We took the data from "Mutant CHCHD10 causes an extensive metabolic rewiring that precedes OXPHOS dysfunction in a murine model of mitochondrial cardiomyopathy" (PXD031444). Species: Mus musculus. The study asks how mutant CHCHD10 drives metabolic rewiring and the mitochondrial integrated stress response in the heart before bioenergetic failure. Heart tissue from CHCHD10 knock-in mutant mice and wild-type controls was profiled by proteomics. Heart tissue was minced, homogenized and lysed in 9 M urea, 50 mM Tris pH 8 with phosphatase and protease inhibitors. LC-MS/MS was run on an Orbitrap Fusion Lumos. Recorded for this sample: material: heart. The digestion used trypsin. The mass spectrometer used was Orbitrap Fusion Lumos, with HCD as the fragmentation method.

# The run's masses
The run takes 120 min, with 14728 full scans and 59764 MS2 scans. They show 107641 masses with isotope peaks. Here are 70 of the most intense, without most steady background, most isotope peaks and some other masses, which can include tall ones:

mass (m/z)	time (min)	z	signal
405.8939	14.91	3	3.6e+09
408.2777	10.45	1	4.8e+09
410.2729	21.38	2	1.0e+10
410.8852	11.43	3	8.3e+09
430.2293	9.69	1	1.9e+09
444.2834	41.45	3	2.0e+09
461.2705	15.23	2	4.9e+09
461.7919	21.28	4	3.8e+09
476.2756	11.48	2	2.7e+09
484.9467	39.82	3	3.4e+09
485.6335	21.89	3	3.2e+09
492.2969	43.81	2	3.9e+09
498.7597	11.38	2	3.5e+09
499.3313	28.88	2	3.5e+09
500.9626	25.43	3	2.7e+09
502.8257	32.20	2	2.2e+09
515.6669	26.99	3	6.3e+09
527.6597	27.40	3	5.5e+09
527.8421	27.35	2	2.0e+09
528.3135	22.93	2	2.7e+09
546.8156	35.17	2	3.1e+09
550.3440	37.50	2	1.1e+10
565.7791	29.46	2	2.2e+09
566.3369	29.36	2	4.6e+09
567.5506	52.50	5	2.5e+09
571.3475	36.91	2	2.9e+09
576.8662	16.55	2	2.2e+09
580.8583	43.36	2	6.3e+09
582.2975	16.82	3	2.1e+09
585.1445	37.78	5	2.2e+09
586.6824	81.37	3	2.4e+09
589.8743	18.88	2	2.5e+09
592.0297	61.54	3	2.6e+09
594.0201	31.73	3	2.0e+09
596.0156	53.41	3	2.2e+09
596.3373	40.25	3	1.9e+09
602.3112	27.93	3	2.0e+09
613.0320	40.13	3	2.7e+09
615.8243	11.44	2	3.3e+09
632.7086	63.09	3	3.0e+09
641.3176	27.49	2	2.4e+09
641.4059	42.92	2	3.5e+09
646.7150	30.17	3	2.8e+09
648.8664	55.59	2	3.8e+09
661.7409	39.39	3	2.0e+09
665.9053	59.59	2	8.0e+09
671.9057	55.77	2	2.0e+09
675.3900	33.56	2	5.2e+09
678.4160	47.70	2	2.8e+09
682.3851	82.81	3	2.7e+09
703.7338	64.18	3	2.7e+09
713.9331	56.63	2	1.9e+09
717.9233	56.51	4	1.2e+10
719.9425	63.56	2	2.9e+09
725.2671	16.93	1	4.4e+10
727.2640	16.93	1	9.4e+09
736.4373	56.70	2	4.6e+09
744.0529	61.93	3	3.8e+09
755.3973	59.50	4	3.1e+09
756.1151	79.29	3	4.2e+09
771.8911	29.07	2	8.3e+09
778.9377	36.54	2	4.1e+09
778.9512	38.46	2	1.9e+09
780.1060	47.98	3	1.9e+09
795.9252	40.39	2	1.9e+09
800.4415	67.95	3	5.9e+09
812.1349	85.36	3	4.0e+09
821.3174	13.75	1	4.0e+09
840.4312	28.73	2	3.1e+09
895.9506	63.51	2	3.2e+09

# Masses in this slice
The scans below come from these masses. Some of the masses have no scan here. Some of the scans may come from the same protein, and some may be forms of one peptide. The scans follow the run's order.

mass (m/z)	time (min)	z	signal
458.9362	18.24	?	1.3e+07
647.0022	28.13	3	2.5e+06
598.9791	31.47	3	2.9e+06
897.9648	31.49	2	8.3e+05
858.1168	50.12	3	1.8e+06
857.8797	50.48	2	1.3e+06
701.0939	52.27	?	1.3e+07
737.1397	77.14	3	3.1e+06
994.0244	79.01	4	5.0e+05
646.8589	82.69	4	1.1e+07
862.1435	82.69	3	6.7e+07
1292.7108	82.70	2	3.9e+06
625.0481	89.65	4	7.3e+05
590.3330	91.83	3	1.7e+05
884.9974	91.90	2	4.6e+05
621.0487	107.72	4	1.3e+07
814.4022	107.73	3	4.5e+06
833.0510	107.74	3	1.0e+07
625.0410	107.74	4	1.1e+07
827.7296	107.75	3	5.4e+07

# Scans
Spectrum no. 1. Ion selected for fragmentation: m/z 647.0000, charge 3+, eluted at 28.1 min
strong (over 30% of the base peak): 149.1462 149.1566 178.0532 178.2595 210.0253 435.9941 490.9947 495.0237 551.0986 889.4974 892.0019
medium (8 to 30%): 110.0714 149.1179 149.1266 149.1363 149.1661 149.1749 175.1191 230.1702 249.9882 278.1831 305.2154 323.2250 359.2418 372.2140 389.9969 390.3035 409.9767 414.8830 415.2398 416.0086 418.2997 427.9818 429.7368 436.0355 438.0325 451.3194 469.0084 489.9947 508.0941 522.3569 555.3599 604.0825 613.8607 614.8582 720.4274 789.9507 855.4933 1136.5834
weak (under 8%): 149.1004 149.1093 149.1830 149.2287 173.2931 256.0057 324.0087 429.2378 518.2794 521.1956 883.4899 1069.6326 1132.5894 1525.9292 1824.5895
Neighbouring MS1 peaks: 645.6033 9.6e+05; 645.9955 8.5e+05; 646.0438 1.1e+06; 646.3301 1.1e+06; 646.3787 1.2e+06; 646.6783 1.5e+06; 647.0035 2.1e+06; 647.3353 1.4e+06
Proposed sequence: unidentified

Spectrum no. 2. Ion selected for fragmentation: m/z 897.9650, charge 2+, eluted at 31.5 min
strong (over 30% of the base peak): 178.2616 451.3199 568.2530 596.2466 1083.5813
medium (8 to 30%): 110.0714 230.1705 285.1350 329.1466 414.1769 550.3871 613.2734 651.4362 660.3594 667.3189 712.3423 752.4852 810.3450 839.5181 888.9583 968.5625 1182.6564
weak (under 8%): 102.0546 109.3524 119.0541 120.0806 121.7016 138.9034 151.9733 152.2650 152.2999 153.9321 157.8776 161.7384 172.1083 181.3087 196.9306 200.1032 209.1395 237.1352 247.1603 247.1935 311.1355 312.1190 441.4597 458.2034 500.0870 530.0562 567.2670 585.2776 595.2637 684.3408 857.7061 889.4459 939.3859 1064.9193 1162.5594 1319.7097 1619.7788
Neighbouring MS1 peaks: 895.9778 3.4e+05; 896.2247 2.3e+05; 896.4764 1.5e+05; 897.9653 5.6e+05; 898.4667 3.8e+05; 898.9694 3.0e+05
Proposed sequence: QAEFHVDESTTVK[TMTpro]
How sure: 0.99
Other possibilities: none
Source protein: Alpha-1-antitrypsin 1-5 (Serpina1e, Q00898)
Fragment ions:
451.3199	y1
550.3871	y2
651.4362	y3
752.4852	y4
839.5181	y5
968.5625	y6
1083.5813	y7
1182.6564	y8
1319.7097	y9
660.3594	y9^2
200.1032	b2
329.1466	b3
613.2734	b5
712.3423	b6
311.1355	b3-H2O
312.1190	b3-NH3
458.2034	b4-H2O
595.2637	b5-H2O
596.2466	b5-NH3
810.3450	b7-NH3
939.3859	b8-NH3
172.1083	a2
585.2776	a5
888.9583	parent-H2O^2
889.4459	parent-NH3^2
209.1395	HV-CO internal
237.1352	HV internal
285.1350	FH internal
414.1769	EFH internal
102.0546	imm E
110.0714	imm H
120.0806	imm F

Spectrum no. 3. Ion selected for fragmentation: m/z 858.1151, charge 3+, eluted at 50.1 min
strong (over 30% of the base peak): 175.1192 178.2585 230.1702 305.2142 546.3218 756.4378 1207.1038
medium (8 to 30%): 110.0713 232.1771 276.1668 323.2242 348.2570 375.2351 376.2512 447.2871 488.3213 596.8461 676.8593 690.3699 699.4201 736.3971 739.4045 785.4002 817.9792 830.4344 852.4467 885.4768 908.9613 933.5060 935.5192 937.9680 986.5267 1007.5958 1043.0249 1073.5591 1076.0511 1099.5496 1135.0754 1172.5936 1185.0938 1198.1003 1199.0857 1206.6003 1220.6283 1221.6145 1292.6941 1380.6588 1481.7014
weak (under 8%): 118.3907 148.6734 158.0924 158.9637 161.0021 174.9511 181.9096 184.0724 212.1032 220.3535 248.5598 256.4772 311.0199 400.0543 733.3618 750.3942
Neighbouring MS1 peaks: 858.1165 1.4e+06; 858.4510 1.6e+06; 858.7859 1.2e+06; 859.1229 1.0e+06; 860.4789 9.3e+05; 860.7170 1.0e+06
Proposed sequence: [TMTpro]-AAD[Dehydrated]K[TMTpro]DTC[Carbamidomethyl]FSTEGPNLVTR
How sure: 0.45
Other possibilities: [TMTpro]-AADK[TMTpro]D[Dehydrated]TC[Carbamidomethyl]FSTEGPNLVTR - 0.45
Positional isomers that this scan does not fully resolve.
Source protein: Albumin (Alb, P07724)
Fragment ions (best match):
175.1192	y1
276.1668	y2
375.2351	y3
488.3213	y4
699.4201	y6
756.4378	y7
885.4768	y8
986.5267	y9
1073.5591	y10
1220.6283	y11
1380.6588	y12
1481.7014	y13
376.2512	b1
447.2871	b2
546.3218	b5^2
596.8461	b6^2
676.8593	b7^2
750.3942	b8^2
908.9613	b11^2
1043.0249	b14^2
1099.5496	b15^2
158.0924	y1-NH3
739.4045	y7-NH3
785.4002	b9-NH3^2
348.2570	a1
852.4467	parent-NH3^3
212.1032	PN internal
305.2142	whole tag

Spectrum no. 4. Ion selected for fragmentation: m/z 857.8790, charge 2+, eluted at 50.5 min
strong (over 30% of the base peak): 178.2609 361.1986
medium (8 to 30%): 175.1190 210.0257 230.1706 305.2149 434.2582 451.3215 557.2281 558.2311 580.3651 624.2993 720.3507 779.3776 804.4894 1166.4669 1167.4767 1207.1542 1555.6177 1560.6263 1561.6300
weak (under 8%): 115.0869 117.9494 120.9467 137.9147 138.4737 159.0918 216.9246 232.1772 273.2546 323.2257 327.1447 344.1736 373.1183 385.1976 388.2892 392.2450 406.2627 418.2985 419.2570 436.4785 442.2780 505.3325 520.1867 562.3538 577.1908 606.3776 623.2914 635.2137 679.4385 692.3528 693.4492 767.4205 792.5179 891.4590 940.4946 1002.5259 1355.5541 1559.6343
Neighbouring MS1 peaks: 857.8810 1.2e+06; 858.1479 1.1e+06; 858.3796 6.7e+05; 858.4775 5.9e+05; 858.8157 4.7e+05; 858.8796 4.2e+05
Proposed sequence: [TMTpro]-EDGNPC[Carbamidomethyl]DFDWR
How sure: 0.85
Other possibilities: something else - 0.15
Source protein: Thioredoxin-related transmembrane protein 2 (Tmx2, Q9D710)
Fragment ions:
175.1190	y1
361.1986	y2
623.2914	y4
1166.4669	y9
434.2582	b1
720.3507	b4
344.1736	y2-NH3
406.2627	a1
692.3528	a4
373.1183	PC[Carbamidomethyl]D internal
520.1867	PC[Carbamidomethyl]DF internal
635.2137	PC[Carbamidomethyl]DFD internal
159.0918	imm W
305.2149	whole tag

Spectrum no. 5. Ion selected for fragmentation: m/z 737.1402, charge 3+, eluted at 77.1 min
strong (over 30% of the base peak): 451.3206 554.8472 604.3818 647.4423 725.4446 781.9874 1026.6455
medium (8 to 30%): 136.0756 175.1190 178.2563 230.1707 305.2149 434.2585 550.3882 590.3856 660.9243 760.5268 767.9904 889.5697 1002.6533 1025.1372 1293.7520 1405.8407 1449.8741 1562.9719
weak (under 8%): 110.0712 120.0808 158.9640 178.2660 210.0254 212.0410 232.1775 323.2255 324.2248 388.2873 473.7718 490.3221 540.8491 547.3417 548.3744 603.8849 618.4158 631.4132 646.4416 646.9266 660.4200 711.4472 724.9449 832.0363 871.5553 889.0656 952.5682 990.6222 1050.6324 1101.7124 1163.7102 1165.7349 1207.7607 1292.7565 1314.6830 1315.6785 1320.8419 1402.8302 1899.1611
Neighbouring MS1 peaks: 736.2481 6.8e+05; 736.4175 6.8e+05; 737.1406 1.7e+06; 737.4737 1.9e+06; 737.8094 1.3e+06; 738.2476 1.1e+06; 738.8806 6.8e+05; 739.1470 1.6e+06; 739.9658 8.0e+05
Proposed sequence: [TMTpro]-EIK[TMTpro]EVIELPVK[TMTpro]
How sure: 0.99
Other possibilities: none
Source protein: 26S proteasome regulatory subunit 8 (Psmc5, P62196)
Fragment ions:
451.3206	y1
550.3882	y2
647.4423	y3
324.2248	y3^2
760.5268	y4
889.5697	y5
1002.6533	y6
1101.7124	y7
832.0363	y9^2
434.2585	b1
547.3417	b2
490.3221	b3^2
554.8472	b4^2
1207.7607	b5
604.3818	b5^2
1320.8419	b6
660.9243	b6^2
1449.8741	b7
725.4446	b7^2
1562.9719	b8
781.9874	b8^2
871.5553	y5-H2O
305.2149	whole tag

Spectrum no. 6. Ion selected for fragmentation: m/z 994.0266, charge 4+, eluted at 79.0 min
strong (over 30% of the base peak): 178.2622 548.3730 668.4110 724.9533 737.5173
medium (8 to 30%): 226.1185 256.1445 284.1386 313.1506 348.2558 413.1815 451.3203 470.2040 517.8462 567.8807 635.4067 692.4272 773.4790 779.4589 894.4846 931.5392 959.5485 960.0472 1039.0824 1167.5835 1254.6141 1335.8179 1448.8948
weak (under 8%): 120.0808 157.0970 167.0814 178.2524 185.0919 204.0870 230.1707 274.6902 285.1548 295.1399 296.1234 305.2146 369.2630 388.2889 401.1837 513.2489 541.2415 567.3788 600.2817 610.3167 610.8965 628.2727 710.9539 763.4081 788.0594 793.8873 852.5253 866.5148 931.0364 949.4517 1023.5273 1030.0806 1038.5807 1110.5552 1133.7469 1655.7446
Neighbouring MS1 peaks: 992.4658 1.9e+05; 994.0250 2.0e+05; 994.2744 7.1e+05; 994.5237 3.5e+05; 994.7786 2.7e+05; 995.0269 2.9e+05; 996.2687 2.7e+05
Proposed sequence: [TMTpro]-K[TMTpro]PSLVSDLPWEGASPQSPSFSGSEDSGSPK[TMTpro]
How sure: 0.99
Other possibilities: none
Source protein: Beta-2-syntrophin (Sntb2, Q61235)
Fragment ions:
451.3203	y1
548.3730	y2
274.6902	y2^2
635.4067	y3
692.4272	y4
779.4589	y5
894.4846	y6
1023.5273	y7
1110.5552	y8
1167.5835	y9
1254.6141	y10
949.4517	y16^2
737.5173	b1
369.2630	b1^2
517.8462	b4^2
1133.7469	b5
567.3788	b5^2
610.8965	b6^2
1335.8179	b7
668.4110	b7^2
1448.8948	b8
724.9533	b8^2
773.4790	b9^2
866.5148	b10^2
931.0364	b11^2
959.5485	b12^2
1038.5807	b14^2
1030.0806	b14-NH3^2
157.0970	PS-CO internal
167.0814	PS-H2O internal
185.0919	PS internal
226.1185	PQ internal
256.1445	PW-CO internal
284.1386	PW internal
295.1399	SPQ-H2O internal
313.1506	SPQ internal
413.1815	PWE internal
470.2040	PWEG internal
541.2415	PWEGA internal
628.2727	PWEGAS internal
120.0808	imm F
305.2146	whole tag
567.8807	b5^2+i
931.5392	b11^2+i
960.0472	b12^2+i
1039.0824	b14^2+i

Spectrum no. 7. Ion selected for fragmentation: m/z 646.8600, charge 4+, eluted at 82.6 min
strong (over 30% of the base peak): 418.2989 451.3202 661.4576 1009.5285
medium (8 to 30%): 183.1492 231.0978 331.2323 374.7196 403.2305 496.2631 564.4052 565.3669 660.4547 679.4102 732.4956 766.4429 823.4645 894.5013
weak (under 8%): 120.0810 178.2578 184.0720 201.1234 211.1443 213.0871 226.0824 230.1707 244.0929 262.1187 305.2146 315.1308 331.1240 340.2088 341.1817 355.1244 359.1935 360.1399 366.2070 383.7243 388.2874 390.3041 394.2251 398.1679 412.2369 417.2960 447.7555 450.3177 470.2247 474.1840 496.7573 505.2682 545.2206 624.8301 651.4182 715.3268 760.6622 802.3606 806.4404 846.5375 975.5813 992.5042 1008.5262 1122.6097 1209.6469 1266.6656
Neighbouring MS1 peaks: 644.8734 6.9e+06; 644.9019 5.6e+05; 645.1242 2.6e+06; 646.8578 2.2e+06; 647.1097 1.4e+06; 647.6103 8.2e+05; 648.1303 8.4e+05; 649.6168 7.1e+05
Proposed sequence: [TMTpro]-IFNSGADLSGITEENAPLK[TMTpro]
How sure: 0.99
Other possibilities: none
Source protein: Alpha-1-antitrypsin 1-5 (Serpina1e, Q00898)
Fragment ions:
451.3202	y1
564.4052	y2
661.4576	y3
331.2323	y3^2
732.4956	y4
846.5375	y5
975.5813	y6
418.2989	b1
565.3669	b2
679.4102	b3
766.4429	b4
823.4645	b5
894.5013	b6
1009.5285	b7
1122.6097	b8
1209.6469	b9
1266.6656	b10
806.4404	b5-NH3
992.5042	b7-NH3
390.3041	a1
651.4182	a3
183.1492	PL-CO internal
201.1234	LS internal
211.1443	PL internal
213.0871	TE-H2O internal
226.0824	EN-H2O internal
231.0978	TE internal
244.0929	EN internal
262.1187	FN internal
315.1308	ENA internal
331.1240	SGAD internal
359.1935	SGIT internal
360.1399	TEE internal
474.1840	TEEN internal
120.0810	imm F
305.2146	whole tag

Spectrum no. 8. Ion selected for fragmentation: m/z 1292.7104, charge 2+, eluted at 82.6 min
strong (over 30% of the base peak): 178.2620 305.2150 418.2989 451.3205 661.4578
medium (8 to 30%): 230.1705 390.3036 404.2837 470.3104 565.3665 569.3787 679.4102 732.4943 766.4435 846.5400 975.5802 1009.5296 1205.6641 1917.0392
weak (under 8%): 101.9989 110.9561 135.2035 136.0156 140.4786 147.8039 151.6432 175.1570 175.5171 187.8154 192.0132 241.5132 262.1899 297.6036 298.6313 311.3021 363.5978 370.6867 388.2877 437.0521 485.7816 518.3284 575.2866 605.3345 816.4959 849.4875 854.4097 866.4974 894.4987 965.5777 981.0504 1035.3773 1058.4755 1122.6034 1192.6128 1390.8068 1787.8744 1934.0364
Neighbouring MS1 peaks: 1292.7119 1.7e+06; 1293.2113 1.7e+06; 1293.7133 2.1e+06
Same neutral mass as scan 7, in a different charge state and at about the same time. Recurring here: scan 7's b6, b7, b8, y1, y3, y4, y5 and y6.
Proposed sequence: [TMTpro]-IFNSGADLSGITEENAPLK[TMTpro]
How sure: 0.99
Other possibilities: none
Source protein: Alpha-1-antitrypsin 1-5 (Serpina1e, Q00898)
Fragment ions:
451.3205	y1
661.4578	y3
732.4943	y4
846.5400	y5
975.5802	y6
1205.6641	y8
418.2989	b1
565.3665	b2
679.4102	b3
766.4435	b4
894.4987	b6
1009.5296	b7
1122.6034	b8
1192.6128	b9-NH3
390.3036	a1
305.2150	whole tag

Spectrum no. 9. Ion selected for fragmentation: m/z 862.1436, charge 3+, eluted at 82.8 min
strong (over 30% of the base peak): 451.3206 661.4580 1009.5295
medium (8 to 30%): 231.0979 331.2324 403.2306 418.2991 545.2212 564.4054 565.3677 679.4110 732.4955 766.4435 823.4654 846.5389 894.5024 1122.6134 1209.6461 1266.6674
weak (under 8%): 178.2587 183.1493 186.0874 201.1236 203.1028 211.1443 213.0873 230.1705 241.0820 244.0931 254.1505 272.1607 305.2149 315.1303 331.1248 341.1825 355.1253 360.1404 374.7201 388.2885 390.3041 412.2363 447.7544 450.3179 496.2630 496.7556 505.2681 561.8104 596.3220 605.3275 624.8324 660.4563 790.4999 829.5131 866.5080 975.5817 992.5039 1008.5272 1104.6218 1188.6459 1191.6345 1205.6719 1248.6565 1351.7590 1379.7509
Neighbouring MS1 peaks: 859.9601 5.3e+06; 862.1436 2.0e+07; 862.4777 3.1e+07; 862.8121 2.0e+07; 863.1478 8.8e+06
Same neutral mass as scan 7, in a different charge state and at about the same time. The peaks in common include that scan's b10, y1, y2, y3, y3^2, y4, y5 and y6.
Proposed sequence: [TMTpro]-IFNSGADLSGITEENAPLK[TMTpro]
How sure: 0.99
Other possibilities: none
Source protein: Alpha-1-antitrypsin 1-5 (Serpina1e, Q00898)
Fragment ions:
451.3206	y1
564.4054	y2
661.4580	y3
331.2324	y3^2
732.4955	y4
846.5389	y5
975.5817	y6
1104.6218	y7
1205.6719	y8
418.2991	b1
565.3677	b2
679.4110	b3
766.4435	b4
823.4654	b5
894.5024	b6
1009.5295	b7
1122.6134	b8
1209.6461	b9
1266.6674	b10
1379.7509	b11
829.5131	y5-NH3
1188.6459	y8-NH3
992.5039	b7-NH3
1191.6345	b9-H2O
1248.6565	b10-H2O
390.3041	a1
866.5080	a6
1351.7590	a11
183.1493	PL-CO internal
186.0874	NA internal
201.1236	LS internal
203.1028	TE-CO internal
211.1443	PL internal
213.0873	TE-H2O internal
231.0979	TE internal
244.0931	EN internal
254.1505	GIT-H2O internal
272.1607	GIT internal
315.1303	ENA internal
331.1248	SGAD internal
360.1404	TEE internal
305.2149	whole tag

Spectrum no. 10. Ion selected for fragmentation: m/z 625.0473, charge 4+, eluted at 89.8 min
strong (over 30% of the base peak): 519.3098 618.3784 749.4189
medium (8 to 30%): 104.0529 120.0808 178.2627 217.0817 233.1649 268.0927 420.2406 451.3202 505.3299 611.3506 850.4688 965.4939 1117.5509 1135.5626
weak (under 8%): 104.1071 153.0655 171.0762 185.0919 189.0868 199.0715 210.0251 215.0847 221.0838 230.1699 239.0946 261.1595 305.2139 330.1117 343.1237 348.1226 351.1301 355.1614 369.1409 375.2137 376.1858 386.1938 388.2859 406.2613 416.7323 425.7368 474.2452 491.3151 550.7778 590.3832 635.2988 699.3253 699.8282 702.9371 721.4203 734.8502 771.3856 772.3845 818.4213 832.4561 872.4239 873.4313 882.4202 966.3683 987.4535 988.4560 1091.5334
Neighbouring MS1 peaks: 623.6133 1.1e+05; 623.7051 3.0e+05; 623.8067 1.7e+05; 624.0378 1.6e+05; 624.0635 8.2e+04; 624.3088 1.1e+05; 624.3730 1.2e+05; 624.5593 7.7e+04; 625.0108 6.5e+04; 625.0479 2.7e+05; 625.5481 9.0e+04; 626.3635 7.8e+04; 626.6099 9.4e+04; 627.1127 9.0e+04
Proposed sequence: no peptide assigned

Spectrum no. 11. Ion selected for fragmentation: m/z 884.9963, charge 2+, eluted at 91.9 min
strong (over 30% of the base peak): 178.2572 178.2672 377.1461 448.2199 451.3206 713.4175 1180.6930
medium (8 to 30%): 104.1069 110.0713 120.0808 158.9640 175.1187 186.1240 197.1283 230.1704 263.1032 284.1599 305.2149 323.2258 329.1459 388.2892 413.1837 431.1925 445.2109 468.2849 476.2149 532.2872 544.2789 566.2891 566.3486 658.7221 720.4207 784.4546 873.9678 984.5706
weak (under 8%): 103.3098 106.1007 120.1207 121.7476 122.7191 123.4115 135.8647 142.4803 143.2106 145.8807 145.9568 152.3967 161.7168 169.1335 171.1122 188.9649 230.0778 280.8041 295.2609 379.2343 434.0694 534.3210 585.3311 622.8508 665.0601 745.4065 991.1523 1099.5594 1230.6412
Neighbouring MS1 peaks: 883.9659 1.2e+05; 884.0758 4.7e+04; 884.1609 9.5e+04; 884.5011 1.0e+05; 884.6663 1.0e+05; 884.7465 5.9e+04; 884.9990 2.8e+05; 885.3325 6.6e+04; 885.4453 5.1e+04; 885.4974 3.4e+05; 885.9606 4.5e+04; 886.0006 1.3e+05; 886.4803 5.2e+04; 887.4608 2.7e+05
Proposed sequence: FDNVLPVSLAFDK[TMTpro]
How sure: 0.99
Other possibilities: none
Source protein: Ubiquitin-like modifier-activating enzyme ATG7 (Atg7, Q9D906)
Fragment ions:
451.3206	y1
566.3486	y2
713.4175	y3
784.4546	y4
984.5706	y6
1180.6930	y8
263.1032	b2
377.1461	b3
476.2149	b4
448.2199	a4
284.1599	PVS internal
329.1459	DNV internal
468.2849	PVSLA internal
120.0808	imm F
305.2149	whole tag

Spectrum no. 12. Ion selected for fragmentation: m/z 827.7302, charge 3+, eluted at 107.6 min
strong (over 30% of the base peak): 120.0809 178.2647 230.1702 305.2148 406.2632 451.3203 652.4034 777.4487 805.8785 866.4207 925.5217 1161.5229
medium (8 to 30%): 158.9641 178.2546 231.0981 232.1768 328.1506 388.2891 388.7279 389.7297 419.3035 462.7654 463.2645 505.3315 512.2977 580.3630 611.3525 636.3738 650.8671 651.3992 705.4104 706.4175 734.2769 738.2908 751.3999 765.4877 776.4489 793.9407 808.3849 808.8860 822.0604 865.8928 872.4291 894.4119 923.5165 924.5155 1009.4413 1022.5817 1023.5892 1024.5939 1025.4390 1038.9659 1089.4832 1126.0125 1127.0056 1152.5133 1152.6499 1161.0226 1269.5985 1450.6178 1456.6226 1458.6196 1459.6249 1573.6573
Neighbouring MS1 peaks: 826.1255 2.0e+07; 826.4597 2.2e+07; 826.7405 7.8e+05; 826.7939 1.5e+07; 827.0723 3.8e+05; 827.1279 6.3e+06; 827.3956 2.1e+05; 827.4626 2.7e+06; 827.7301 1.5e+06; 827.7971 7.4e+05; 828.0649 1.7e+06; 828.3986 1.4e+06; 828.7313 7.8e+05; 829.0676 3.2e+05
Proposed sequence: [TMTpro]-TVMDDFAQFLDTC[Carbamidomethyl]C[Carbamidomethyl]K[TMTpro] with a sodium ion in place of a proton (+21.982 Da) (unlocalised)
How sure: 0.90
Other possibilities: none
Source protein: Albumin (Alb, P07724)
Fragment ions:
451.3203	y1
611.3525	y2
872.4291	y4
1009.4413	y5
1269.5985	y7
808.3849	y10^2
865.8928	y11^2
406.2632	b1
505.3315	b2
636.3738	b3
751.3999	b4
866.4207	b5
822.0604	parent-NH3^3
120.0809	imm F
305.2148	whole tag

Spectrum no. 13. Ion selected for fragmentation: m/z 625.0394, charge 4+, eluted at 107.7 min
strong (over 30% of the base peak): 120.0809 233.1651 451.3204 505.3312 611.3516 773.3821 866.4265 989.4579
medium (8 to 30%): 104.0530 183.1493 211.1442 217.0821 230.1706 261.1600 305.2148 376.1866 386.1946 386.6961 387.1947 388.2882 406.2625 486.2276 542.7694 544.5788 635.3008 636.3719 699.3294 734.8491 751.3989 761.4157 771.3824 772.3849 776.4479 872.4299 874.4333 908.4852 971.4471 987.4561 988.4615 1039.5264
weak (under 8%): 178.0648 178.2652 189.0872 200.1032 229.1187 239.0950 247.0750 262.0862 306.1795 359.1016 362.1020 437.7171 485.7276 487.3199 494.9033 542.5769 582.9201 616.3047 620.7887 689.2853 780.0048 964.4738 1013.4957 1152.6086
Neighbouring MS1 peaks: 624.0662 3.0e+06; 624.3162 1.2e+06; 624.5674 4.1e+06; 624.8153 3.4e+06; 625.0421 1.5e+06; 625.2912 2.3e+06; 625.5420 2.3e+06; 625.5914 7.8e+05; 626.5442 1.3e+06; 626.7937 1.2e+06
Relative to scan 12, the neutral mass is about 15.96 Da heavier. Recurring here: that scan's b1, b2, b3, b4, b5, y1, y2 and y4.
Proposed sequence: [TMTpro]-TVMDDFAQFLDTC[Carbamidomethyl]C[Carbamidomethyl]K[TMTpro] plus a calcium ion in place of two protons (+37.947 Da), site not determined
How sure: 0.90
Other possibilities: none
Source protein: Albumin (Alb, P07724)
Fragment ions:
451.3204	y1
611.3516	y2
306.1795	y2^2
771.3824	y3
386.1946	y3^2
872.4299	y4
406.2625	b1
505.3312	b2
636.3719	b3
751.3989	b4
866.4265	b5
1013.4957	b6
487.3199	b2-H2O
620.7887	parent-NH3^4
200.1032	AQ internal
233.1651	FL-CO internal
247.0750	MD internal
261.1600	FL internal
262.0862	TC[Carbamidomethyl] internal
362.1020	MDD internal
104.0530	imm M
120.0809	imm F
305.2148	whole tag

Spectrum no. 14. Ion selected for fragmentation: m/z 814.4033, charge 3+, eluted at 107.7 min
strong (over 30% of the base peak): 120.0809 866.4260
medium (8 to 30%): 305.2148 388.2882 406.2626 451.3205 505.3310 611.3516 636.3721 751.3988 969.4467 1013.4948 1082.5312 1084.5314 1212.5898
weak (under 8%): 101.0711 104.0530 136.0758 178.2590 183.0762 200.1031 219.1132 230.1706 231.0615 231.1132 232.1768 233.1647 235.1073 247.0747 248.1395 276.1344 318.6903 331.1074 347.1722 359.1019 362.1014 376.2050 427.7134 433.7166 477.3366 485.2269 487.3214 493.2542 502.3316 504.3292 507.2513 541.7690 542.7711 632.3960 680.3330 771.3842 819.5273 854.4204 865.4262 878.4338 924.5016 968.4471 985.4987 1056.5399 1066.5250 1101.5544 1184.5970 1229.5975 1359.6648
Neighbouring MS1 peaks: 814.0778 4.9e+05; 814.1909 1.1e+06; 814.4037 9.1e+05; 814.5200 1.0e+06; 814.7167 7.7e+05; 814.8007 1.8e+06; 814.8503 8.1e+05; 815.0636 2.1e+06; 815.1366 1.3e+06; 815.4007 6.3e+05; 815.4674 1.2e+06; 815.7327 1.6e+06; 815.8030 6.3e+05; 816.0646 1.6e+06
Compared with scan 12, the neutral mass is about 39.98 Da lighter. Shared peaks include that scan's b1, b2, b3, b4, b5, y1 and y2. Moved by the same mass: that scan's y5 to 969.4467, y7 to 1229.5975.
Proposed sequence: [TMTpro]-TVMDDFAQFLDT[Dehydrated]C[Carbamidomethyl]C[Carbamidomethyl]K[TMTpro]
How sure: 0.80
Other possibilities: [TMTpro]-TVMDDFAQFLD[Dehydrated]TC[Carbamidomethyl]C[Carbamidomethyl]K[TMTpro] - 0.10
Positional isomers that this scan does not fully resolve.
Source protein: Albumin (Alb, P07724)
Fragment ions (best match):
451.3205	y1
611.3516	y2
771.3842	y3
854.4204	y4
427.7134	y4^2
969.4467	y5
485.2269	y5^2
1082.5312	y6
541.7690	y6^2
1229.5975	y7
406.2626	b1
505.3310	b2
636.3721	b3
751.3988	b4
866.4260	b5
1013.4948	b6
1084.5314	b7
1212.5898	b8
1359.6648	b9
487.3214	b2-H2O
1066.5250	b7-H2O
477.3366	a2
985.4987	a6
1056.5399	a7
1184.5970	a8
200.1031	AQ internal
219.1132	FA internal
231.0615	DD internal
247.0747	MD internal
248.1395	QF-CO internal
276.1344	QF internal
347.1722	FAQ internal
359.1019	DT[Dehydrated]C[Carbamidomethyl] internal
362.1014	MDD internal
101.0711	imm Q
104.0530	imm M
120.0809	imm F
305.2148	whole tag

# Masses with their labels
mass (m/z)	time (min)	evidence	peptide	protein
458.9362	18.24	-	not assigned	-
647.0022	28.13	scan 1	not assigned	-
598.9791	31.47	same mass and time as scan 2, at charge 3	QAEFHVDESTTVK[TMTpro]	Serpina1e
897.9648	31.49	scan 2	QAEFHVDESTTVK[TMTpro]	Serpina1e
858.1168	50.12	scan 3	[TMTpro]-AAD[Dehydrated]K[TMTpro]DTC[Carbamidomethyl]FSTEGPNLVTR (site uncertain)	Alb
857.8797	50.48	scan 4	[TMTpro]-EDGNPC[Carbamidomethyl]DFDWR	Tmx2
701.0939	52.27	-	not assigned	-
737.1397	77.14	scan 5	[TMTpro]-EIK[TMTpro]EVIELPVK[TMTpro]	Psmc5
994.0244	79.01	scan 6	[TMTpro]-K[TMTpro]PSLVSDLPWEGASPQSPSFSGSEDSGSPK[TMTpro]	Sntb2
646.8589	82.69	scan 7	[TMTpro]-IFNSGADLSGITEENAPLK[TMTpro]	Serpina1e
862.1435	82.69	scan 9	[TMTpro]-IFNSGADLSGITEENAPLK[TMTpro]	Serpina1e
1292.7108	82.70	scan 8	[TMTpro]-IFNSGADLSGITEENAPLK[TMTpro]	Serpina1e
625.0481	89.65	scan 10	not assigned	-
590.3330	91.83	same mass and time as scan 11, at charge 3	FDNVLPVSLAFDK[TMTpro]	Atg7
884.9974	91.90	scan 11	FDNVLPVSLAFDK[TMTpro]	Atg7
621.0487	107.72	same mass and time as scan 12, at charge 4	[TMTpro]-TVMDDFAQFLDTC[Carbamidomethyl]C[Carbamidomethyl]K[TMTpro] with a sodium ion in place of a proton (+21.982 Da); the site is not settled	Alb
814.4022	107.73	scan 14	[TMTpro]-TVMDDFAQFLDT[Dehydrated]C[Carbamidomethyl]C[Carbamidomethyl]K[TMTpro] (site uncertain)	Alb
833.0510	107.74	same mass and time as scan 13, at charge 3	[TMTpro]-TVMDDFAQFLDTC[Carbamidomethyl]C[Carbamidomethyl]K[TMTpro] + a calcium ion in place of two protons (+37.947 Da) (site open)	Alb
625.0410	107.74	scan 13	[TMTpro]-TVMDDFAQFLDTC[Carbamidomethyl]C[Carbamidomethyl]K[TMTpro] with a calcium ion in place of two protons (+37.947 Da) (unlocalised)	Alb
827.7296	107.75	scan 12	[TMTpro]-TVMDDFAQFLDTC[Carbamidomethyl]C[Carbamidomethyl]K[TMTpro] with a sodium ion in place of a proton (+21.982 Da) (unlocalised)	Alb

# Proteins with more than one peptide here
- Scans 2, 7, 8 and 9: 2 peptides of Alpha-1-antitrypsin 1-5 (Serpina1e, Q00898). These scans cover residues 223-235 and 329-347 of its 413 residues.
- Scans 3, 12, 13 and 14: 2 peptides of Albumin (Alb, P07724). These scans cover residues 570-602 of its 608 residues.